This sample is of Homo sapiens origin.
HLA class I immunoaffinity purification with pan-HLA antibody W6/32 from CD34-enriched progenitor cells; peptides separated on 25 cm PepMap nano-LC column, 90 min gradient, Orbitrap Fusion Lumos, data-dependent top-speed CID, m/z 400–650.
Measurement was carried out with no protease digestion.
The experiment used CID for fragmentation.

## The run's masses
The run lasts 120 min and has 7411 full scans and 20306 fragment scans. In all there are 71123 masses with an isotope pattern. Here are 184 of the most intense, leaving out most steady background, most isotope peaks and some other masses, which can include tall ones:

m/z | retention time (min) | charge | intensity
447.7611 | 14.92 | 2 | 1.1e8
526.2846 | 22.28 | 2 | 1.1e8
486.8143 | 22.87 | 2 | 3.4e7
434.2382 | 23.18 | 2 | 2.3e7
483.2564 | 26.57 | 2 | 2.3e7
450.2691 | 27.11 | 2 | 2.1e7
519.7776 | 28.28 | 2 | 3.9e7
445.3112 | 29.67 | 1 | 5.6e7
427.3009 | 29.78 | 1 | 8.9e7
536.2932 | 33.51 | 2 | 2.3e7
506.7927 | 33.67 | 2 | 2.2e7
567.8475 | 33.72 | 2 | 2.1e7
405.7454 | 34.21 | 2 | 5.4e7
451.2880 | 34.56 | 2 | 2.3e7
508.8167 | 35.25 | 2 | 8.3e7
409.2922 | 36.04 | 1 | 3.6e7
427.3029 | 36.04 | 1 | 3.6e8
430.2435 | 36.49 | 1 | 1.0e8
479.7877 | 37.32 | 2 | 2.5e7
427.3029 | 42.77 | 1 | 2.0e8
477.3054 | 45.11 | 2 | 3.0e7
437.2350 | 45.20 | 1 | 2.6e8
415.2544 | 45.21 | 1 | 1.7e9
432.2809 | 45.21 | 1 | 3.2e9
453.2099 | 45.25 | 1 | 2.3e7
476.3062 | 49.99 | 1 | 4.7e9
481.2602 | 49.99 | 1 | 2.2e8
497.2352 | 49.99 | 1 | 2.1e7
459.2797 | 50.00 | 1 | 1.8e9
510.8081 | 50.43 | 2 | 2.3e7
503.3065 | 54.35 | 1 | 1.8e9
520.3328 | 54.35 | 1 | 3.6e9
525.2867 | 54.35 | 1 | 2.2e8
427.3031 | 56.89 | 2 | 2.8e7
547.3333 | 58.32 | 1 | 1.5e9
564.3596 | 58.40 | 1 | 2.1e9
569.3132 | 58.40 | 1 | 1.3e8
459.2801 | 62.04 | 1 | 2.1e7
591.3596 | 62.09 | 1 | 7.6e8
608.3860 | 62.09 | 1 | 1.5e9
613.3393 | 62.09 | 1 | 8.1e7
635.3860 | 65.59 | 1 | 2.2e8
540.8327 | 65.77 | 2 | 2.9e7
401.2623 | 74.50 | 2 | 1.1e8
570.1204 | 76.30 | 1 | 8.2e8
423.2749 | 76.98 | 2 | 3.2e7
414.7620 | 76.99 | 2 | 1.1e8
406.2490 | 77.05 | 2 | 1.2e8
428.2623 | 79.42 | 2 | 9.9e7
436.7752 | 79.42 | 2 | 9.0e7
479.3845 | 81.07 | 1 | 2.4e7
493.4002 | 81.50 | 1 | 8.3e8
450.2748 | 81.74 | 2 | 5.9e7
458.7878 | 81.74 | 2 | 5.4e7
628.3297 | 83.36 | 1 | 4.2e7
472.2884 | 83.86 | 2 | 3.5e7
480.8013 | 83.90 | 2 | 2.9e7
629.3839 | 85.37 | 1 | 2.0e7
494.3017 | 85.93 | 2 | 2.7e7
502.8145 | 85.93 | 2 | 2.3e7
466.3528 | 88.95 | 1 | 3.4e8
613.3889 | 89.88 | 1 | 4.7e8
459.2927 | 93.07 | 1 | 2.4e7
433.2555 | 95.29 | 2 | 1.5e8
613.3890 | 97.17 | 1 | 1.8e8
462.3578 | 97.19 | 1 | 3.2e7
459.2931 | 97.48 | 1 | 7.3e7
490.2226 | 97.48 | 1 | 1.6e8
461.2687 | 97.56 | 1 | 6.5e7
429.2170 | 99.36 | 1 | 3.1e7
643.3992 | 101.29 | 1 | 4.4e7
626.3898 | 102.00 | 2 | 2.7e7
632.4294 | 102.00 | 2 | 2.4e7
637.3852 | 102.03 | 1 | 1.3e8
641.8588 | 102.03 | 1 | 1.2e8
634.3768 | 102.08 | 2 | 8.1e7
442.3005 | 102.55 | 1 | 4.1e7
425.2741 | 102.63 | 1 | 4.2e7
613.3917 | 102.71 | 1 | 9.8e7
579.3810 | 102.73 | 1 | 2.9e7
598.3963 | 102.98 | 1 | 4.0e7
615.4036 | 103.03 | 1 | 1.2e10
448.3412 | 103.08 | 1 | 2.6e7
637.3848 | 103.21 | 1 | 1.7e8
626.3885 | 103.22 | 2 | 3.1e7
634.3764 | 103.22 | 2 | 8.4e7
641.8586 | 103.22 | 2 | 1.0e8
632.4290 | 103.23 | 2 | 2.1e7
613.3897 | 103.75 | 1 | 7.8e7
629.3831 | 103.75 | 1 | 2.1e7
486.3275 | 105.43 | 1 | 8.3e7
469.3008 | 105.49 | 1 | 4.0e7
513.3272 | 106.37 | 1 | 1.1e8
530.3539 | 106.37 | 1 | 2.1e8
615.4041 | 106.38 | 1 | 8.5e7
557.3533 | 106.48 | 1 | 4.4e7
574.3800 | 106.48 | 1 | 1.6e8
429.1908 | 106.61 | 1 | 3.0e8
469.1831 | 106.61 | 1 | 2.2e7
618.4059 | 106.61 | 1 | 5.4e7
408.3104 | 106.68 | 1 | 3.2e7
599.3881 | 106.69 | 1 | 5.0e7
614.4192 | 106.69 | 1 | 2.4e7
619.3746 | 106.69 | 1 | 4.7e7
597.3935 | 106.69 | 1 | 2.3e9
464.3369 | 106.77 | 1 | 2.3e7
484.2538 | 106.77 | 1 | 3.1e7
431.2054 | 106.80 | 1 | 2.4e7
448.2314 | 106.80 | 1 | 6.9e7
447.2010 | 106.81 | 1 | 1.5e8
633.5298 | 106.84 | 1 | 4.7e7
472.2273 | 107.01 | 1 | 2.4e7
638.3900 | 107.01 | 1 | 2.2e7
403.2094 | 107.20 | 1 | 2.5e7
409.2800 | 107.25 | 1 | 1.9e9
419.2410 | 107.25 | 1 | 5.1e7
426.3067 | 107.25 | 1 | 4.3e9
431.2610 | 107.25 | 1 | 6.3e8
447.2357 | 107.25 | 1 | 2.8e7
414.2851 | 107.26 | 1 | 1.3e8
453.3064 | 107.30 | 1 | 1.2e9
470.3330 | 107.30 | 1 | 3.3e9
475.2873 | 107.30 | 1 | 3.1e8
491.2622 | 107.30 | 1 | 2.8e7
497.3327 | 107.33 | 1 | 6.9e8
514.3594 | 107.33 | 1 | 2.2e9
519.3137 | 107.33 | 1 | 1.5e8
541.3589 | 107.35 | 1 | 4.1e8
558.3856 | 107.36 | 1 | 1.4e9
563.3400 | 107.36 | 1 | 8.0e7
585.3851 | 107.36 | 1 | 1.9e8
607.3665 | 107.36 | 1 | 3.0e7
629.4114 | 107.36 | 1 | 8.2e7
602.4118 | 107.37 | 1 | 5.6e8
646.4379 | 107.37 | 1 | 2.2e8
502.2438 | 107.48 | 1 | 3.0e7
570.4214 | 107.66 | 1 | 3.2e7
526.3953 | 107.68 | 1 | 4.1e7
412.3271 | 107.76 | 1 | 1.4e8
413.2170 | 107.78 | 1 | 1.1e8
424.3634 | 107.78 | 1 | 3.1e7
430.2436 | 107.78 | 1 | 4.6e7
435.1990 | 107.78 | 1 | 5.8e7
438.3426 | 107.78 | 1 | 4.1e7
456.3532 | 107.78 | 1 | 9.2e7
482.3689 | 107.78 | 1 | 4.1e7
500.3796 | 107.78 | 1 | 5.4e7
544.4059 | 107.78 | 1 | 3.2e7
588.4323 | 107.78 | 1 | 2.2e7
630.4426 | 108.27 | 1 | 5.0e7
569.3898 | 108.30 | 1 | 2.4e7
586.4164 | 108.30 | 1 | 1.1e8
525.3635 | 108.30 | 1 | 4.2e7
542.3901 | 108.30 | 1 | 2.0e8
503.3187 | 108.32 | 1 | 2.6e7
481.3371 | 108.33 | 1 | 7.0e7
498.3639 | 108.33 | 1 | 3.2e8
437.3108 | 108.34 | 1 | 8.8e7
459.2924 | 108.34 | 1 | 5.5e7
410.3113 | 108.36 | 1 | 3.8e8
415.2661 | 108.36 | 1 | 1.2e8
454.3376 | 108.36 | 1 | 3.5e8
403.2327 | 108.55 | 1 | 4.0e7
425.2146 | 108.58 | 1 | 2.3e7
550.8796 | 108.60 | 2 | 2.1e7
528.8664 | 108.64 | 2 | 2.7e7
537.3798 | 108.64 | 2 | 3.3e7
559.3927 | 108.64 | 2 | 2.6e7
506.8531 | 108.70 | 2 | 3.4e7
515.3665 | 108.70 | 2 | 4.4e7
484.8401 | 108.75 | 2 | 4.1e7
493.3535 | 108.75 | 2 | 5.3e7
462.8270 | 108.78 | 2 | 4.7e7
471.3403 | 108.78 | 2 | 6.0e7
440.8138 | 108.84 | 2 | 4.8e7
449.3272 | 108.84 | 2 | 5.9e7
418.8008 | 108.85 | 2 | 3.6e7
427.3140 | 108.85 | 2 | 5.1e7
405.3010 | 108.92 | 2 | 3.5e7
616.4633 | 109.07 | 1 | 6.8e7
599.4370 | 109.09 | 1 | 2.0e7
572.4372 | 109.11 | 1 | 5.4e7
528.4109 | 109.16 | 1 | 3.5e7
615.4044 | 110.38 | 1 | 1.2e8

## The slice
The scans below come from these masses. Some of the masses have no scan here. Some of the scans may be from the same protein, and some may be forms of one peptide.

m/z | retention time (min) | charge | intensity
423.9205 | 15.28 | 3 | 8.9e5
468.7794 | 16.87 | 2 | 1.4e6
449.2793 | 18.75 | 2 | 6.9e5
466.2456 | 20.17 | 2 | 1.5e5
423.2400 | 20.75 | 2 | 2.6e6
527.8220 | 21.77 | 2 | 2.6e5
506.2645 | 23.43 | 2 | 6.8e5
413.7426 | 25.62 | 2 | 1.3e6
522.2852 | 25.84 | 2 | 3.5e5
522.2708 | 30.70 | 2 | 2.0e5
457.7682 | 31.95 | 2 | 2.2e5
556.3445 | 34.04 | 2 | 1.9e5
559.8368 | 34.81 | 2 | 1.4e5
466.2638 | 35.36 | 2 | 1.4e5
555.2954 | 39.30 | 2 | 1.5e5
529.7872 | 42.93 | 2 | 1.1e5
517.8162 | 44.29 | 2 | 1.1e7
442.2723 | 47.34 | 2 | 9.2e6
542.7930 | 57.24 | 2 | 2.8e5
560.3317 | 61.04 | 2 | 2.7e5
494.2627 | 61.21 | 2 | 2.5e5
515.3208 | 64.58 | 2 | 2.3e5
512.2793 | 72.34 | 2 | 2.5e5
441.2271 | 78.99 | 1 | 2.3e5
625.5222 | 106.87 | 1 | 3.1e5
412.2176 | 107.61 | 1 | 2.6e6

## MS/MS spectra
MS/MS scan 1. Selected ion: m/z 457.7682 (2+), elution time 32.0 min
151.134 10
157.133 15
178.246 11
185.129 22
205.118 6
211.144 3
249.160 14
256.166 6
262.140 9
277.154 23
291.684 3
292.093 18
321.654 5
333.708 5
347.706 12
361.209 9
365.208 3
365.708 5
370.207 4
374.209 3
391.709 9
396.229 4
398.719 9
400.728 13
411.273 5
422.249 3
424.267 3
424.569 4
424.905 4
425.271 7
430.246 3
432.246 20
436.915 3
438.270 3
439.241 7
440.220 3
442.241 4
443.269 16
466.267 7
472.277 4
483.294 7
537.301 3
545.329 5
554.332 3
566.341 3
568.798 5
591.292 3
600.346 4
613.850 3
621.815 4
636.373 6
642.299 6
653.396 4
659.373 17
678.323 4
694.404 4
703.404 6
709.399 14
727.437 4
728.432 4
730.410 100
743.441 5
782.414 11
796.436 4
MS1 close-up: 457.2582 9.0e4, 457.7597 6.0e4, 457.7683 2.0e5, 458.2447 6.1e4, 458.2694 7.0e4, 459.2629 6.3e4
Interpreted peaks: [(262.140, "y2 +DK"), (361.209, "y3 +V"), (432.246, "y4 +A"), (545.329, "y5 +I"), (659.373, "y6 +N"), (730.410, "y7 +A"), (365.708, "y7^2"), (422.249, "y8^2 +L"), (185.129, "b2 +AL"), (256.166, "b3 +A"), (370.207, "b4 +N"), (483.294, "b5 +I"), (554.332, "b6 +A"), (653.396, "b7 +V"), (466.267, "b5-NH3"), (537.301, "b6-NH3"), (636.373, "b7-NH3"), (157.133, "a2")]
Candidates:
1. ALANIAVDK [secure, 99%]

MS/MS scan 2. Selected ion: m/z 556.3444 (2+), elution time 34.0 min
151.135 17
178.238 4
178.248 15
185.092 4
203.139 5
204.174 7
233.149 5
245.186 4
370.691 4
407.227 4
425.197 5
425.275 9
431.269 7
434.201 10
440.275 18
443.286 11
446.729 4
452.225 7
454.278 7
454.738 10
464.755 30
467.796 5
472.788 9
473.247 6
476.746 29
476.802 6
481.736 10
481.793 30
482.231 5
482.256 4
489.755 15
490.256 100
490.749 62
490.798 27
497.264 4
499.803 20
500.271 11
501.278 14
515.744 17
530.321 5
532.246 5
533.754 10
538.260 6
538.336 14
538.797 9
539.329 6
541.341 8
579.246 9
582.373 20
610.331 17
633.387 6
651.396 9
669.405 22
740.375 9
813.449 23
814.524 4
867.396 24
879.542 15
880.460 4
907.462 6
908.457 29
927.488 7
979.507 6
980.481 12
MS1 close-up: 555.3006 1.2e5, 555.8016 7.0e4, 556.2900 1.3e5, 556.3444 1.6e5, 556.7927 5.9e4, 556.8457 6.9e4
Interpreted peaks: [(233.149, "y2 +TL"), (443.286, "y4 +PL"), (530.321, "y5 +S"), (185.092, "b2 +SP"), (454.278, "b4 +LR"), (582.373, "b5 +K"), (669.405, "b6 +S"), (879.542, "b8 +PL"), (440.275, "b8^2"), (490.798, "b9^2 +T"), (425.275, "y4-H2O"), (651.396, "b6-H2O"), (431.269, "b8-H2O^2"), (481.793, "b9-H2O^2")]
Candidates:
1. SPLRKSPLTL [secure, 99%]

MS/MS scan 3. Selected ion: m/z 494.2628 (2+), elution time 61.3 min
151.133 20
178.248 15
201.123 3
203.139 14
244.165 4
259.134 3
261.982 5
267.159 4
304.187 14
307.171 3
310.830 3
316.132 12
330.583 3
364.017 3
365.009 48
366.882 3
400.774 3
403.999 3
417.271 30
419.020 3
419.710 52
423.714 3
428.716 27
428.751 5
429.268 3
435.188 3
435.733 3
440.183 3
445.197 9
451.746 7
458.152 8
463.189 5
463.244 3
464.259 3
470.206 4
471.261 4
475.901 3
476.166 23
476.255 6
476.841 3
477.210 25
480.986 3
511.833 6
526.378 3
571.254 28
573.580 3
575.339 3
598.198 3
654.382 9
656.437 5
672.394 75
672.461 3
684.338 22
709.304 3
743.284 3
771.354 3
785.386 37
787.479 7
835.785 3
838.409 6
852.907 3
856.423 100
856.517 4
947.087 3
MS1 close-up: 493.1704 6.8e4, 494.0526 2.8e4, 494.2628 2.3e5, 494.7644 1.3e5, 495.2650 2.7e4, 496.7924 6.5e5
Interpreted peaks: [(203.139, "y2 +AL"), (304.187, "y3 +T"), (417.271, "y4 +L"), (575.339, "y6 +GT"), (672.394, "y7 +P"), (316.132, "b3 +SPM"), (470.206, "b5 +PG"), (571.254, "b6 +T"), (684.338, "b7 +L"), (785.386, "b8 +T"), (856.423, "b9 +A"), (654.382, "y7-H2O"), (838.409, "b9-H2O")]
Candidates:
1. SPMPGTLTAL [secure, 99%]

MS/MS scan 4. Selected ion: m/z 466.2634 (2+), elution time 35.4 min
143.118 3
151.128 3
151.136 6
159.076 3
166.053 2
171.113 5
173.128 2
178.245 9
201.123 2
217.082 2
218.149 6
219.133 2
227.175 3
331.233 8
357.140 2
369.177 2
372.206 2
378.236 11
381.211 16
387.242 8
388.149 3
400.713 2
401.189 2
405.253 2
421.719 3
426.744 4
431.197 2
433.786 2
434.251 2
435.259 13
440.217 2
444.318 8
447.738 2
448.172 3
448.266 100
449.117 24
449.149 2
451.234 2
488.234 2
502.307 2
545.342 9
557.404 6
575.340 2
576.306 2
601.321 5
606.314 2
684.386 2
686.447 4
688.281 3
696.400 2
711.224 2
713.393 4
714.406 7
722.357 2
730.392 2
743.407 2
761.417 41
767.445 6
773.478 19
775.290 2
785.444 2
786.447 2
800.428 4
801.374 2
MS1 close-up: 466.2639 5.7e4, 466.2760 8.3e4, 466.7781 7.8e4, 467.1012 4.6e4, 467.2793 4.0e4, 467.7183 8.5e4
Interpreted peaks: [(219.133, "y2 +SL"), (545.342, "y5 +GRL"), (761.417, "y7 +SE"), (381.211, "y7^2"), (171.113, "b2 +AV"), (713.393, "b7"), (800.428, "b8 +S"), (400.713, "b8^2"), (201.123, "y2-H2O"), (743.407, "y7-H2O"), (372.206, "y7-H2O^2"), (369.177, "b4-H2O"), (143.118, "a2")]
Candidates:
1. AVSEGRLSL [favoured, 65%]

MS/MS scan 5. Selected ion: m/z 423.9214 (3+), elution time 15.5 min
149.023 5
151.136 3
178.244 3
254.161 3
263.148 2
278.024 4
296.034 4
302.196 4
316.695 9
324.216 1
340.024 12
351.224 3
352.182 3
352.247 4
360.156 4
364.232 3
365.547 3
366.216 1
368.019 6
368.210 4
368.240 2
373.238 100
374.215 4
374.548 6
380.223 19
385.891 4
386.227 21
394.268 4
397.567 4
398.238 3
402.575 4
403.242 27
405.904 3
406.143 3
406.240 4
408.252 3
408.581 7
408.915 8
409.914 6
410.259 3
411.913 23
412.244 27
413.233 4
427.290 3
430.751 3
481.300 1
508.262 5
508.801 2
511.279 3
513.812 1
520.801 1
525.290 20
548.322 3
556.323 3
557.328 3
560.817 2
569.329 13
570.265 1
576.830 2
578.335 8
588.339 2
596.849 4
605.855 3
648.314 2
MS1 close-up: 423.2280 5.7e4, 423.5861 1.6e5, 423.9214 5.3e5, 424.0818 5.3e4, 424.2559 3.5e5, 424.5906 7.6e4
Interpreted peaks: [(373.238, "y6^2"), (430.751, "y7^2 +D"), (508.801, "y8^2 +R"), (557.328, "y9^2 +P"), (254.161, "b2 +RP"), (410.259, "b3 +R"), (525.290, "b4 +D"), (263.148, "b4^2"), (364.232, "y6-H2O^2"), (548.322, "y9-H2O^2"), (508.262, "b4-NH3")]
Candidates:
1. RPRDTRRISL [probable, 90%]

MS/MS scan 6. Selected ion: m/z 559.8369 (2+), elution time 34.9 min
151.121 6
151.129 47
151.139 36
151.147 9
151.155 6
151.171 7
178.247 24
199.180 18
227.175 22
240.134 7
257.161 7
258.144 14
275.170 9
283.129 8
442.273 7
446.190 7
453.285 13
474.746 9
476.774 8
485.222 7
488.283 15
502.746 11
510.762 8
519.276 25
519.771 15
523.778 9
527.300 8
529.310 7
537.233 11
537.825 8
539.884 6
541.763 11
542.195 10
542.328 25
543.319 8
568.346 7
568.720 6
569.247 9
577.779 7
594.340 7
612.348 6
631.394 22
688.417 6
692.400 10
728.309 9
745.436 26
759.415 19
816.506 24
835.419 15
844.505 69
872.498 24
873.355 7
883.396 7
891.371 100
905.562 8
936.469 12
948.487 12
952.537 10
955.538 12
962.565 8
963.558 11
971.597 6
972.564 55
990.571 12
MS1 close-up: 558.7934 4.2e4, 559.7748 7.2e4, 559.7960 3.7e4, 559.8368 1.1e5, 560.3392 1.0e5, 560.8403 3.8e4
Interpreted peaks: [(275.170, "y2 +QK"), (488.283, "y5 +GGV"), (962.565, "y9"), (631.394, "b5"), (688.417, "b6 +G"), (745.436, "b7 +G"), (844.505, "b8 +V"), (972.564, "b9 +Q"), (257.161, "y2-H2O"), (258.144, "y2-NH3"), (955.538, "b9-NH3"), (816.506, "a8")]
Candidates:
1. RLFTIGGVQK [secure, 99%]
Probable second peptide in the scan: RTAVPSFLTK, 2+, precursor 560.33. Ions: b6 612.348, y6 692.400, b7 759.415, b8 872.498, y9 963.558

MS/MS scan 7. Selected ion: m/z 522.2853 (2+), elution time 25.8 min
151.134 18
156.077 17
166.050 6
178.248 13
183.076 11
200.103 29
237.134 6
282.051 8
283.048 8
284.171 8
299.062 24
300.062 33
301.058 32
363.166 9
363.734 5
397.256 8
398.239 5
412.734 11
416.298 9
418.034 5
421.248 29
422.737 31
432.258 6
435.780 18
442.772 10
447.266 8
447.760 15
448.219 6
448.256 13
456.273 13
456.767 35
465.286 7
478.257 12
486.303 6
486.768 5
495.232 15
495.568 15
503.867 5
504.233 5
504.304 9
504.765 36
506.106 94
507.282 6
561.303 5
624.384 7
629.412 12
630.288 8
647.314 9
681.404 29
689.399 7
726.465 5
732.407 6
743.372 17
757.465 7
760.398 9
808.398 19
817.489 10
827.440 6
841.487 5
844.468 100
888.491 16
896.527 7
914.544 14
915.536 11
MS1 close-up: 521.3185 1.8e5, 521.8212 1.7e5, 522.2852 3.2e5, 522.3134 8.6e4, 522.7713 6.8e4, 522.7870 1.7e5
Interpreted peaks: [(156.077, "y1 +H"), (284.171, "y2 +K"), (397.256, "y3 +L"), (624.384, "y5 +NI"), (681.404, "y6 +G"), (844.468, "y7 +Y"), (422.737, "y7^2"), (486.768, "y8^2 +Q"), (200.103, "b2 +AQ"), (363.166, "b3 +Y"), (647.314, "b6 +GNI"), (760.398, "b7 +L"), (888.491, "b8 +K"), (827.440, "y7-NH3"), (478.257, "y8-NH3^2"), (183.076, "b2-NH3"), (630.288, "b6-NH3"), (743.372, "b7-NH3"), (732.407, "a7"), (398.239, "int. GNIL"), (448.219, "int. YGNI")]
Candidates:
1. AQYGNILKH [secure, 99%]
Probable second peptide in the scan: ATLQNVLRK, 2+, precursor 521.82. Ions: y3 416.298, y5 629.412, y6 757.465, b8 896.527

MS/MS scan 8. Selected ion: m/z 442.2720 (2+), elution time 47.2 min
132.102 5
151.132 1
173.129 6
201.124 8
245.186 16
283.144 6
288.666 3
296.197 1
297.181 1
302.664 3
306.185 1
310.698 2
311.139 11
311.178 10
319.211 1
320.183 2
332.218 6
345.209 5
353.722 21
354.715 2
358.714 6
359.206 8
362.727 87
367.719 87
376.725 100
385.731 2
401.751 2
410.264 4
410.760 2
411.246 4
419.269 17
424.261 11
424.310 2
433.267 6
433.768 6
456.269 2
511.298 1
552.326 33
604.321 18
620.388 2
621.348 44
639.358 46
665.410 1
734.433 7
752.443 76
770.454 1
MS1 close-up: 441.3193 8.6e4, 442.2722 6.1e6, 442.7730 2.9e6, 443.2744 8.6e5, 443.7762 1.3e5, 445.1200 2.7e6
Interpreted peaks: [(132.102, "y1 +L"), (245.186, "y2 +L"), (332.218, "y3 +S"), (552.326, "b6"), (639.358, "b7 +S"), (320.183, "b7^2"), (752.443, "b8 +L"), (376.725, "b8^2"), (621.348, "b7-H2O"), (734.433, "b8-H2O"), (367.719, "b8-H2O^2"), (433.267, "precursor-H2O^2"), (173.129, "int. LS-CO"), (201.124, "int. LS"), (433.768, "precursor-H2O^2 iso1")]
Candidates:
1. GPRGALSLL [favoured, 65%]
2. GRLPGASLL [outside chance, 25%]
3. LPRGQSLL [outside chance, 5%]

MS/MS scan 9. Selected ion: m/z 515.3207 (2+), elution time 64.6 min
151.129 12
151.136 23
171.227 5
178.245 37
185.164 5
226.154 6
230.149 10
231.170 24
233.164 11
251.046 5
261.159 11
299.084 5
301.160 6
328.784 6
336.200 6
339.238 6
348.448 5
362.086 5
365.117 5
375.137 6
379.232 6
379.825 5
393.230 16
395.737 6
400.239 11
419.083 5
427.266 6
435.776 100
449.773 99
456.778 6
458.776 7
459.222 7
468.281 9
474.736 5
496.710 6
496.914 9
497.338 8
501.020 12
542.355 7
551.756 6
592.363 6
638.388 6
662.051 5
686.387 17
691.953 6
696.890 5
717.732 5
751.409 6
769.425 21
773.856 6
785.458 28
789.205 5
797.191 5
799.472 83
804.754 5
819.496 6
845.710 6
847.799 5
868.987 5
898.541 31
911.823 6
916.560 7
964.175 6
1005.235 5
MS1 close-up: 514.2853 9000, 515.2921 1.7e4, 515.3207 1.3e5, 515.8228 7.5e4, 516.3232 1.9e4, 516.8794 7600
Interpreted peaks: [(231.170, "y2 +VL"), (819.496, "y7"), (458.776, "y8^2 +P"), (339.238, "b3 +LPK"), (468.281, "b4 +E"), (686.387, "b6 +AF"), (799.472, "b7 +L"), (400.239, "b7^2"), (898.541, "b8 +V"), (449.773, "b8^2"), (261.159, "b5-H2O^2")]
Candidates:
1. LPKEAFLVL [secure, 99%]

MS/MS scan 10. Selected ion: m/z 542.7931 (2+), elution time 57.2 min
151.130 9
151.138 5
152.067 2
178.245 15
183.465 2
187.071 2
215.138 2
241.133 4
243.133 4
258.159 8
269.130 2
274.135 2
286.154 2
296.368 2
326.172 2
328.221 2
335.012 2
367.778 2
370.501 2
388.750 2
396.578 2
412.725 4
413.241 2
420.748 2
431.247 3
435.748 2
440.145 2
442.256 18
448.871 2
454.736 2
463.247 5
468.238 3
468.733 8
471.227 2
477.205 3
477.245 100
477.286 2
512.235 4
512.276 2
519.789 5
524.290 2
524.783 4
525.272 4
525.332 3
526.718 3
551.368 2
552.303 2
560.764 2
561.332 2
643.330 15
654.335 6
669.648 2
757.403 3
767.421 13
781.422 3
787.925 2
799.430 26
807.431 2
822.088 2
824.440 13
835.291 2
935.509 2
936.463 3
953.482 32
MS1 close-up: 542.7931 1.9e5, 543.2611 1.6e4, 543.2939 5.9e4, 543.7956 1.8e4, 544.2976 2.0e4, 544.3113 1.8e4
Interpreted peaks: [(431.247, "y4"), (643.330, "y6 +PD"), (799.430, "y7 +R"), (286.154, "b2 +WV"), (442.256, "b3 +R"), (654.335, "b5 +PD"), (767.421, "b6 +L"), (824.440, "b7 +G"), (412.725, "b7^2"), (953.482, "b8 +E"), (477.245, "b8^2"), (243.133, "y2-H2O"), (413.241, "y4-H2O"), (781.422, "y7-H2O"), (936.463, "b8-NH3"), (468.238, "b8-H2O^2"), (468.733, "b8-NH3^2"), (258.159, "a2"), (187.071, "int. GE"), (326.172, "int. PDL"), (512.235, "int. PDLGE")]
Candidates:
1. WVRPDLGEL [secure, 99%]

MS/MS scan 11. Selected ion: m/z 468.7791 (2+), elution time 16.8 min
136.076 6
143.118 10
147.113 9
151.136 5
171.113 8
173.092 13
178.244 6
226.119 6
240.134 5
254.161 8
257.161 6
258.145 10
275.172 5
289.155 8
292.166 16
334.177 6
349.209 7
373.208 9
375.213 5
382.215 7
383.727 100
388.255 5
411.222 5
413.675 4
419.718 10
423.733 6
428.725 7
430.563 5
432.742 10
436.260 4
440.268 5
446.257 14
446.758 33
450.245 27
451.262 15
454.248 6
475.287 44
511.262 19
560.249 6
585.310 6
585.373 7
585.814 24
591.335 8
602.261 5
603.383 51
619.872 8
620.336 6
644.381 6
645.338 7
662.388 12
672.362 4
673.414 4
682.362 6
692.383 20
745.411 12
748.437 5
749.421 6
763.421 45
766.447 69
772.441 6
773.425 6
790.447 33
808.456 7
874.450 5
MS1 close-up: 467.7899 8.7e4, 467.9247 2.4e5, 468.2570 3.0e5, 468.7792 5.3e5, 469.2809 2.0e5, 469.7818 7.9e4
Interpreted peaks: [(147.113, "y1 +K"), (275.172, "y2 +Q"), (388.255, "y3 +I"), (475.287, "y4 +S"), (603.383, "y5 +K"), (766.447, "y6 +Y"), (383.727, "y6^2"), (440.268, "y7^2 +L"), (171.113, "b2 +GL"), (334.177, "b3 +Y"), (662.388, "b6 +KSI"), (790.447, "b7 +Q"), (257.161, "y2-H2O"), (258.145, "y2-NH3"), (585.373, "y5-H2O"), (748.437, "y6-H2O"), (749.421, "y6-NH3"), (375.213, "y6-NH3^2"), (644.381, "b6-H2O"), (772.441, "b7-H2O"), (773.425, "b7-NH3"), (143.118, "a2"), (292.166, "int. YK"), (136.076, "imm. Y")]
Candidates:
1. GLYKSIQK [secure, 99%]

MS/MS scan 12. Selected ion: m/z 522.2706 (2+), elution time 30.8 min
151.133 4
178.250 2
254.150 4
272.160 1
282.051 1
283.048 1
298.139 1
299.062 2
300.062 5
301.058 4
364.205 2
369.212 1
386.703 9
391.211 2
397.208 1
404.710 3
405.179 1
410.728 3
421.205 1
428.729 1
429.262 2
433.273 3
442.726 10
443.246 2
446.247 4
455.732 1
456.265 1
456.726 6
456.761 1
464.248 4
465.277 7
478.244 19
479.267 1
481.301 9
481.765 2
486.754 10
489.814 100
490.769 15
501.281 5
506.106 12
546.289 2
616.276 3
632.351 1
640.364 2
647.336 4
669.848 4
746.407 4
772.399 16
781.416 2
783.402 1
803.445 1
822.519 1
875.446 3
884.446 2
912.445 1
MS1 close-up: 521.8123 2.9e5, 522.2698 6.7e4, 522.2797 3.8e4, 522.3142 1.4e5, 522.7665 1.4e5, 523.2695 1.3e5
Interpreted peaks: [(546.289, "y4"), (647.336, "y5 +T"), (746.407, "y6 +V"), (875.446, "y7 +E"), (486.754, "y8^2 +P"), (298.139, "b3 +APE"), (397.208, "b4 +V"), (783.402, "b7 +TRE"), (912.445, "b8 +E"), (456.726, "b8^2"), (478.244, "y8-NH3^2"), (369.212, "a4"), (884.446, "a8")]
Candidates:
1. APEVTREEL [secure, 99%]

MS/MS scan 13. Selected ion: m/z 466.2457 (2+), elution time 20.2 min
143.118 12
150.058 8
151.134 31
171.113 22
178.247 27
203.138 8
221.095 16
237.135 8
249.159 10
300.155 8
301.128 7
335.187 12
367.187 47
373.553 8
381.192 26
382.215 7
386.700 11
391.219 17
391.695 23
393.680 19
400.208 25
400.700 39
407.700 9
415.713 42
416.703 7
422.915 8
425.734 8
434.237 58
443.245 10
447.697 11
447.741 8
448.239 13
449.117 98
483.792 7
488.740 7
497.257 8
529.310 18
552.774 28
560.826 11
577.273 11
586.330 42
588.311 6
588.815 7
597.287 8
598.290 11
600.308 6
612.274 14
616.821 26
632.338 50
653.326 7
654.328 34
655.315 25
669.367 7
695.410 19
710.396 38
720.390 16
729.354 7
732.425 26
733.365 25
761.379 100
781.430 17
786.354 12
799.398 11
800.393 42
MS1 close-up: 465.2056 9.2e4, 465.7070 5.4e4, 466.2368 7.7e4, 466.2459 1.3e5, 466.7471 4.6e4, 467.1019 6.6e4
Interpreted peaks: [(203.138, "y2 +AL"), (632.338, "y6"), (761.379, "y7 +E"), (381.192, "y7^2"), (171.113, "b2 +AV"), (300.155, "b3 +E"), (729.354, "b7"), (800.393, "b8 +A"), (400.700, "b8^2"), (391.695, "b8-H2O^2"), (143.118, "a2")]
Candidates:
1. AVEGERSAL [secure, 98%]

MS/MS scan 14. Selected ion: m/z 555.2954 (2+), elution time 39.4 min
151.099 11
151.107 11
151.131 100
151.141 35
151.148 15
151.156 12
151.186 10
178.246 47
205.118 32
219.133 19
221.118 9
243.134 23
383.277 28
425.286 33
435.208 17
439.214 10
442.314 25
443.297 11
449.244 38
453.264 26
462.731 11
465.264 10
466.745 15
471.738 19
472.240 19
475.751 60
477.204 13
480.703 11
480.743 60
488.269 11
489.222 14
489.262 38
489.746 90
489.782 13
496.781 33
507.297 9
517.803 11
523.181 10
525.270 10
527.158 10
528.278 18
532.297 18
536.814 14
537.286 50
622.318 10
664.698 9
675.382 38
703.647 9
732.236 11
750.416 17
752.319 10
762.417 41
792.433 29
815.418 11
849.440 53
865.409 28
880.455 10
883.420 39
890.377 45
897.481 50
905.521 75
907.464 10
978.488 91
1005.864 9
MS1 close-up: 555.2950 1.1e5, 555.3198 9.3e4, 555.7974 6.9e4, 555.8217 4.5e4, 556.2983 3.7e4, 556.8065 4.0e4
Interpreted peaks: [(435.208, "y4"), (883.420, "y7 +REY"), (383.277, "b3 +LIR"), (675.382, "b5 +EY"), (762.417, "b6 +S"), (849.440, "b7 +S"), (978.488, "b8 +E"), (489.746, "b8^2"), (243.134, "y2-H2O"), (865.409, "y7-H2O"), (480.743, "b8-H2O^2")]
Candidates:
1. LIREYSSEL [secure, 99%]

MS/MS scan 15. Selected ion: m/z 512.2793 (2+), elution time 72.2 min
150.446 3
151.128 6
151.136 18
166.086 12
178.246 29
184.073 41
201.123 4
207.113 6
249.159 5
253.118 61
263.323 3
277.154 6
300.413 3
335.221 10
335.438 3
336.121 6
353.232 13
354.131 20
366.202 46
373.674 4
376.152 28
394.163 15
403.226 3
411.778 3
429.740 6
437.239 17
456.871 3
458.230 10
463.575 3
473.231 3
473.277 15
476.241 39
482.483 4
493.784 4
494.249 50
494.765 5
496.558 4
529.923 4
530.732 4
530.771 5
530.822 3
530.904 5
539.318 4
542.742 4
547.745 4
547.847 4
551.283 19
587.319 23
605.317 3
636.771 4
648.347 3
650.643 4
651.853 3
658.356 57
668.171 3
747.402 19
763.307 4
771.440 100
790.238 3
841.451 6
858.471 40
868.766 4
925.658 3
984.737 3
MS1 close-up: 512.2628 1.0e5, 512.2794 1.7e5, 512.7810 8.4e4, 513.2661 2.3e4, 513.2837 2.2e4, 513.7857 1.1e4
Interpreted peaks: [(166.086, "y1 +F"), (253.118, "y2 +S"), (366.202, "y3 +I"), (437.239, "y4 +A"), (551.283, "y5 +N"), (747.402, "y7 +PV"), (277.154, "b2 +IY"), (473.277, "b4 +PV"), (587.319, "b5 +N"), (658.356, "b6 +A"), (771.440, "b7 +I"), (858.471, "b8 +S"), (841.451, "b8-NH3"), (249.159, "a2"), (201.123, "int. IS")]
Candidates:
1. IYPVNAISF [secure, 99%]

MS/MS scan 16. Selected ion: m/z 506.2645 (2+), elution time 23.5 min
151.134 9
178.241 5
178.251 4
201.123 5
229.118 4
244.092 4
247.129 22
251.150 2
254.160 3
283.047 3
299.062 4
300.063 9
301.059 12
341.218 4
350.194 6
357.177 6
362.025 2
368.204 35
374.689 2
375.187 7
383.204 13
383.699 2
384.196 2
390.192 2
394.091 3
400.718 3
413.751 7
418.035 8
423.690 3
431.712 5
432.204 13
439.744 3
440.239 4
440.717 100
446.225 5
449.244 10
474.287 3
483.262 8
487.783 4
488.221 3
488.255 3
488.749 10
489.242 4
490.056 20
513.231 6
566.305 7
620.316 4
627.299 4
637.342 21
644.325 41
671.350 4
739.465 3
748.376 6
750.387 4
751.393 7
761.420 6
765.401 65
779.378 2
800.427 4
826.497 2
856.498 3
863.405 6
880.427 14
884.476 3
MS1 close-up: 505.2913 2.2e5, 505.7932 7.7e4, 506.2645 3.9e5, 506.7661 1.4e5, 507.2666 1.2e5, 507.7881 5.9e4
Interpreted peaks: [(247.129, "y2 +DL"), (375.187, "y3 +Q"), (446.225, "y4 +A"), (644.325, "y6 +PT"), (800.427, "y7 +R"), (400.718, "y7^2"), (449.244, "y8^2 +P"), (368.204, "b3 +NPR"), (566.305, "b5 +PT"), (637.342, "b6 +A"), (765.401, "b7 +Q"), (383.204, "b7^2"), (880.427, "b8 +D"), (440.717, "b8^2"), (229.118, "y2-H2O"), (357.177, "y3-H2O"), (627.299, "y6-NH3"), (440.239, "y8-H2O^2"), (350.194, "b3-H2O"), (620.316, "b6-NH3"), (748.376, "b7-NH3"), (374.689, "b7-NH3^2"), (863.405, "b8-NH3"), (431.712, "b8-H2O^2"), (432.204, "b8-NH3^2"), (244.092, "int. QD"), (254.160, "int. PR"), (513.231, "int. PTAQD")]
Candidates:
1. NPRPTAQDL [secure, 99%]

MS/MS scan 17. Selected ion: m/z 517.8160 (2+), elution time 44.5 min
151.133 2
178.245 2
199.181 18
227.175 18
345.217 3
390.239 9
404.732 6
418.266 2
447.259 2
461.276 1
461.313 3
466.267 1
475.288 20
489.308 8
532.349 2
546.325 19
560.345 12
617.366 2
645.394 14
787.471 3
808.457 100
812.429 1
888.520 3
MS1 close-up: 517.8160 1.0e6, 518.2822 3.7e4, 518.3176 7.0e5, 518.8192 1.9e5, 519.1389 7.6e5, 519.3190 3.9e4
Interpreted peaks: [(418.266, "y4"), (475.288, "y5 +G"), (546.325, "y6 +A"), (645.394, "y7 +V"), (808.457, "y8 +Y"), (404.732, "y8^2"), (461.276, "y9^2 +I"), (227.175, "b2 +LI"), (390.239, "b3 +Y"), (489.308, "b4 +V"), (560.345, "b5 +A"), (617.366, "b6 +G"), (787.471, "b8 +GL"), (888.520, "b9 +T"), (199.181, "a2"), (461.313, "a4"), (532.349, "a5"), (447.259, "int. IYVA")]
Candidates:
1. LIYVAGGLTK [secure, 99%]

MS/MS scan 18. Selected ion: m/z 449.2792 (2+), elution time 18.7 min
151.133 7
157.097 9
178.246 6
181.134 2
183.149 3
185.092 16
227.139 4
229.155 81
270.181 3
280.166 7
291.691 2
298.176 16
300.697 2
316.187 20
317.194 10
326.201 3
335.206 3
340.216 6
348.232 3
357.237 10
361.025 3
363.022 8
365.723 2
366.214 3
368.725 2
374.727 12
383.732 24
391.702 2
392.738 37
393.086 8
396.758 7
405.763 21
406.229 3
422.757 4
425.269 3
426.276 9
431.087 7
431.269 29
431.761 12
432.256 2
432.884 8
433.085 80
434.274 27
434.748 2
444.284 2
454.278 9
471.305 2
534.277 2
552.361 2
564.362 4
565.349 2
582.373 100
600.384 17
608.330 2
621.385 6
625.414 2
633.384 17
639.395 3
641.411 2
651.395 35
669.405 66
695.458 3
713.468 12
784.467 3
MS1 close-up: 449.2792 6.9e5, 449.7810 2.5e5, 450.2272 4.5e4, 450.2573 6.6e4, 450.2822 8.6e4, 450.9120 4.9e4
Against scan 2, the neutral mass is about 214.13 Da lighter. Shared peaks include that scan's b2, b4, b5 and b6. Moved by the same mass, divided by the ion's charge: that scan's b9^2 to 383.732 (b7^2 here), y4 to 229.155 (y2 here), y5 to 316.187 (y3 here).
Interpreted peaks: [(229.155, "y2 +PL"), (316.187, "y3 +S"), (444.284, "y4 +K"), (600.384, "y5 +R"), (300.697, "y5^2"), (713.468, "y6 +L"), (357.237, "y6^2"), (405.763, "y7^2 +P"), (185.092, "b2 +SP"), (298.176, "b3 +L"), (454.278, "b4 +R"), (582.373, "b5 +K"), (291.691, "b5^2"), (669.405, "b6 +S"), (335.206, "b6^2"), (383.732, "b7^2 +P"), (426.276, "y4-H2O"), (695.458, "y6-H2O"), (348.232, "y6-H2O^2"), (396.758, "y7-H2O^2"), (280.166, "b3-H2O"), (564.362, "b5-H2O"), (565.349, "b5-NH3"), (651.395, "b6-H2O"), (326.201, "b6-H2O^2"), (374.727, "b7-H2O^2"), (157.097, "a2"), (270.181, "a3"), (641.411, "a6")]
Candidates:
1. SPLRKSPL [secure, 99%]

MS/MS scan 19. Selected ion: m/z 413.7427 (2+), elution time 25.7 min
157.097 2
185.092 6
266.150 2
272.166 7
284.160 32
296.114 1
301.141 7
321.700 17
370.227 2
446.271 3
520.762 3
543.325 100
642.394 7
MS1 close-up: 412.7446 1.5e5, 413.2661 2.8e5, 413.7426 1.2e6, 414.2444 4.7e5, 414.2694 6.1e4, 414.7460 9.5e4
Interpreted peaks: [(446.271, "y4"), (543.325, "y5 +P"), (272.166, "y5^2"), (642.394, "y6 +V"), (321.700, "y6^2"), (370.227, "y7^2 +P"), (185.092, "b2 +SP"), (284.160, "b3 +V"), (266.150, "b3-H2O"), (157.097, "a2")]
Candidates:
1. SPVPGRTL [favoured, 70%]
2. SPVPSRLA [outside chance, 25%]

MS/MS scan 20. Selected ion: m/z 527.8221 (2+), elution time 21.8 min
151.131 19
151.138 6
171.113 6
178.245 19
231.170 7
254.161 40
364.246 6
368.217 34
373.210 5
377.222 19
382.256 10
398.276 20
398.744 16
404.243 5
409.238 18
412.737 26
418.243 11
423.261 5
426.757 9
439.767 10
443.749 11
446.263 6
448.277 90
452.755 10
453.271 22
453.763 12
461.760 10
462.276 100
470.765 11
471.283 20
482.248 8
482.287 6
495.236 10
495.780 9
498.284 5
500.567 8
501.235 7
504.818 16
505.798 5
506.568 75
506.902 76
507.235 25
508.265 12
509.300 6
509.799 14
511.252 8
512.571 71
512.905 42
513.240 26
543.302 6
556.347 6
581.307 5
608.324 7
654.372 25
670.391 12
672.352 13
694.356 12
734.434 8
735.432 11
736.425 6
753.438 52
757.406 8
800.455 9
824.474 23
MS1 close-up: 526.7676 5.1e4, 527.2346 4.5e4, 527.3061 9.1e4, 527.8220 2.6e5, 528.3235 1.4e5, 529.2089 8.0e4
Interpreted peaks: [(231.170, "y2 +VL"), (254.161, "b2 +RP"), (654.372, "b6"), (753.438, "b7 +V"), (377.222, "b7^2"), (824.474, "b8 +A"), (412.737, "b8^2"), (462.276, "b9^2 +V"), (508.265, "b5-H2O"), (735.432, "b7-H2O"), (368.217, "b7-H2O^2"), (453.271, "b9-H2O^2"), (453.763, "b9-NH3^2"), (398.276, "int. KVAV")]
Candidates:
1. RPNGTKVAVL [secure, 99%]
Probable second peptide in the scan: RPKPPSATSI, 2+, precursor 527.31. Ions: b3 382.256, y7 672.352, b7 734.434, y8 800.455

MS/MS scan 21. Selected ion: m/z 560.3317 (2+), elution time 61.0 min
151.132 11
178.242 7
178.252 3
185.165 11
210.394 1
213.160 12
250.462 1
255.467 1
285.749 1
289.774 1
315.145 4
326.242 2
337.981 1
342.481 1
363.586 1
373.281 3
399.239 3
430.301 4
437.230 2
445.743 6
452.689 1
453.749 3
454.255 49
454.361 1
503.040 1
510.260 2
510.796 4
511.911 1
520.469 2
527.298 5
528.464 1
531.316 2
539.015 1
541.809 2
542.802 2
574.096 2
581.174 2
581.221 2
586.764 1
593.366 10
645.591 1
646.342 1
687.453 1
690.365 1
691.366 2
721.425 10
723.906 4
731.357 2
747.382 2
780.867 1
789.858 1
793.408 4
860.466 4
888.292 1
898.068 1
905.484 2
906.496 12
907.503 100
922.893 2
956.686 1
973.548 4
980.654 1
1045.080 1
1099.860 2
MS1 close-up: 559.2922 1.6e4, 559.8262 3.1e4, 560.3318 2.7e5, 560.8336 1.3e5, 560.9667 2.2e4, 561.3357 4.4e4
Interpreted peaks: [(373.281, "y3 +LLK"), (430.301, "y4 +G"), (593.366, "y5 +Y"), (721.425, "y6 +Q"), (907.503, "y7 +W"), (454.255, "y7^2"), (510.796, "y8^2 +I"), (213.160, "b2 +VI"), (399.239, "b3 +W"), (527.298, "b4 +Q"), (690.365, "b5 +Y"), (747.382, "b6 +G"), (860.466, "b7 +L"), (973.548, "b8 +L"), (445.743, "y7-NH3^2"), (185.165, "a2"), (315.145, "int. WQ")]
Candidates:
1. VIWQYGLLK [secure, 99%]

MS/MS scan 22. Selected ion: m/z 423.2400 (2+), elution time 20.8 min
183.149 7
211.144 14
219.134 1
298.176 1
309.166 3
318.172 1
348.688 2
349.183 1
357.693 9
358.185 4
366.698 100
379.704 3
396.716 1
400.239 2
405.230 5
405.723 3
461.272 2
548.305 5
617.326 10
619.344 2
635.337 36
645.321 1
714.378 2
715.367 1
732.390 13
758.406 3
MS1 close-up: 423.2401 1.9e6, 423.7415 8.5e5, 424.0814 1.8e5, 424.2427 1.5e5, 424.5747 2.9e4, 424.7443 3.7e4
Interpreted peaks: [(219.134, "y2 +SL"), (461.272, "y4 +KN"), (548.305, "y5 +S"), (635.337, "y6 +S"), (318.172, "y6^2"), (732.390, "y7 +P"), (366.698, "y7^2"), (211.144, "b2 +LP"), (298.176, "b3 +S"), (714.378, "b7"), (357.693, "b7^2"), (617.326, "y6-H2O"), (309.166, "y6-H2O^2"), (715.367, "y7-NH3"), (358.185, "y7-NH3^2"), (348.688, "b7-H2O^2"), (349.183, "b7-NH3^2"), (183.149, "a2")]
Candidates:
1. LPSSKNSL [secure, 99%]

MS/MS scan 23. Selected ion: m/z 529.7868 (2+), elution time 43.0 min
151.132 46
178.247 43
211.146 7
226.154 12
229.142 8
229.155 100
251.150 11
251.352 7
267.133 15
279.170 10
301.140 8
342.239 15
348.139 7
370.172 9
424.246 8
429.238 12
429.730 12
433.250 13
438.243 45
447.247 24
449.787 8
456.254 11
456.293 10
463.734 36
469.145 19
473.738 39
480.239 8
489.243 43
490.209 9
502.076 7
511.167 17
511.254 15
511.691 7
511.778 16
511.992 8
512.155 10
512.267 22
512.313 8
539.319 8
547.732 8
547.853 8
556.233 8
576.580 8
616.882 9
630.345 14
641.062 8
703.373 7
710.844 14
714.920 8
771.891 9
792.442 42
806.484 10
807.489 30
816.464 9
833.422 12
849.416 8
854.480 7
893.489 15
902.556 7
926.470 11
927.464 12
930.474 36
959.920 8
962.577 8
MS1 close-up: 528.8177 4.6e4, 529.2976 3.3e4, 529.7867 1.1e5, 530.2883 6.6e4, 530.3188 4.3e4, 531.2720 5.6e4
Interpreted peaks: [(267.133, "y2 +TF"), (833.422, "y7"), (930.474, "y8 +P"), (226.154, "b2 +KP"), (792.442, "b7"), (893.489, "b8 +T"), (447.247, "b8^2"), (438.243, "b8-H2O^2")]
Candidates:
1. KPKFSGFTF [probable, 95%]

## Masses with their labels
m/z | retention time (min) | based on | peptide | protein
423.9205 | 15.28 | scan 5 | RPRDTRRISL | PIEZO1
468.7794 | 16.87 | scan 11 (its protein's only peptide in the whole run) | GLYKSIQK | HACD1 (rests on one peptide)
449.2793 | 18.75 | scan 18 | SPLRKSPL | PKN1
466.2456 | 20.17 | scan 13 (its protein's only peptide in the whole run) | AVEGERSAL | KIF7 (rests on one peptide)
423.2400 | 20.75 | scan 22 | LPSSKNSL | RNF220
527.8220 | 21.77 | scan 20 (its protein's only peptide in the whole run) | RPNGTKVAVL | ATL2 (rests on one peptide)
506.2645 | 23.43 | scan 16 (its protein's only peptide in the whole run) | NPRPTAQDL | DLGAP4 (rests on one peptide)
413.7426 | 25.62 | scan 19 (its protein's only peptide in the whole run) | SPVPGRTL (uncertain) | SRBD1, if the peptide is right (rests on one peptide)
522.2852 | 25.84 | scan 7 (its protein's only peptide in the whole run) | AQYGNILKH | NUP35 (rests on one peptide)
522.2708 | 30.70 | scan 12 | APEVTREEL | INTS2
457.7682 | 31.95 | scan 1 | ALANIAVDK | HLA-DRA
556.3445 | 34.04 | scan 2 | SPLRKSPLTL | PKN1
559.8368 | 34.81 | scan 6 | RLFTIGGVQK | WDHD1
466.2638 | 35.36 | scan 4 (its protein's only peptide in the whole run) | AVSEGRLSL (uncertain) | CAD, if the peptide is right (rests on one peptide)
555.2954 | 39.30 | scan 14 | LIREYSSEL | RBM25
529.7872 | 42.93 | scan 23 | KPKFSGFTF | BLM
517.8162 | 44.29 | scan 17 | LIYVAGGLTK | KLHL24
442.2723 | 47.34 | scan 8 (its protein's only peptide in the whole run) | GPRGALSLL (uncertain) | GP1BB, if the peptide is right (rests on one peptide)
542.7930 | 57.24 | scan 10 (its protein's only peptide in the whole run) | WVRPDLGEL | NDUFA8 (rests on one peptide)
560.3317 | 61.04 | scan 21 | VIWQYGLLK | LANCL1
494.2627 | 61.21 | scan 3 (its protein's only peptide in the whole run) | SPMPGTLTAL | RAD1 (rests on one peptide)
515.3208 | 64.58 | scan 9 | LPKEAFLVL | ATF7IP
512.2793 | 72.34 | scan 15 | IYPVNAISF | BUB3
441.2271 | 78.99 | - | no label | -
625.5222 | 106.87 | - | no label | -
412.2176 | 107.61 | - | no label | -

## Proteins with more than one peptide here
- Scans 2 and 18: 2 peptides of Serine/threonine-protein kinase N1 (PKN1, Q16512). These scans cover residues 603-612 of its 942 residues.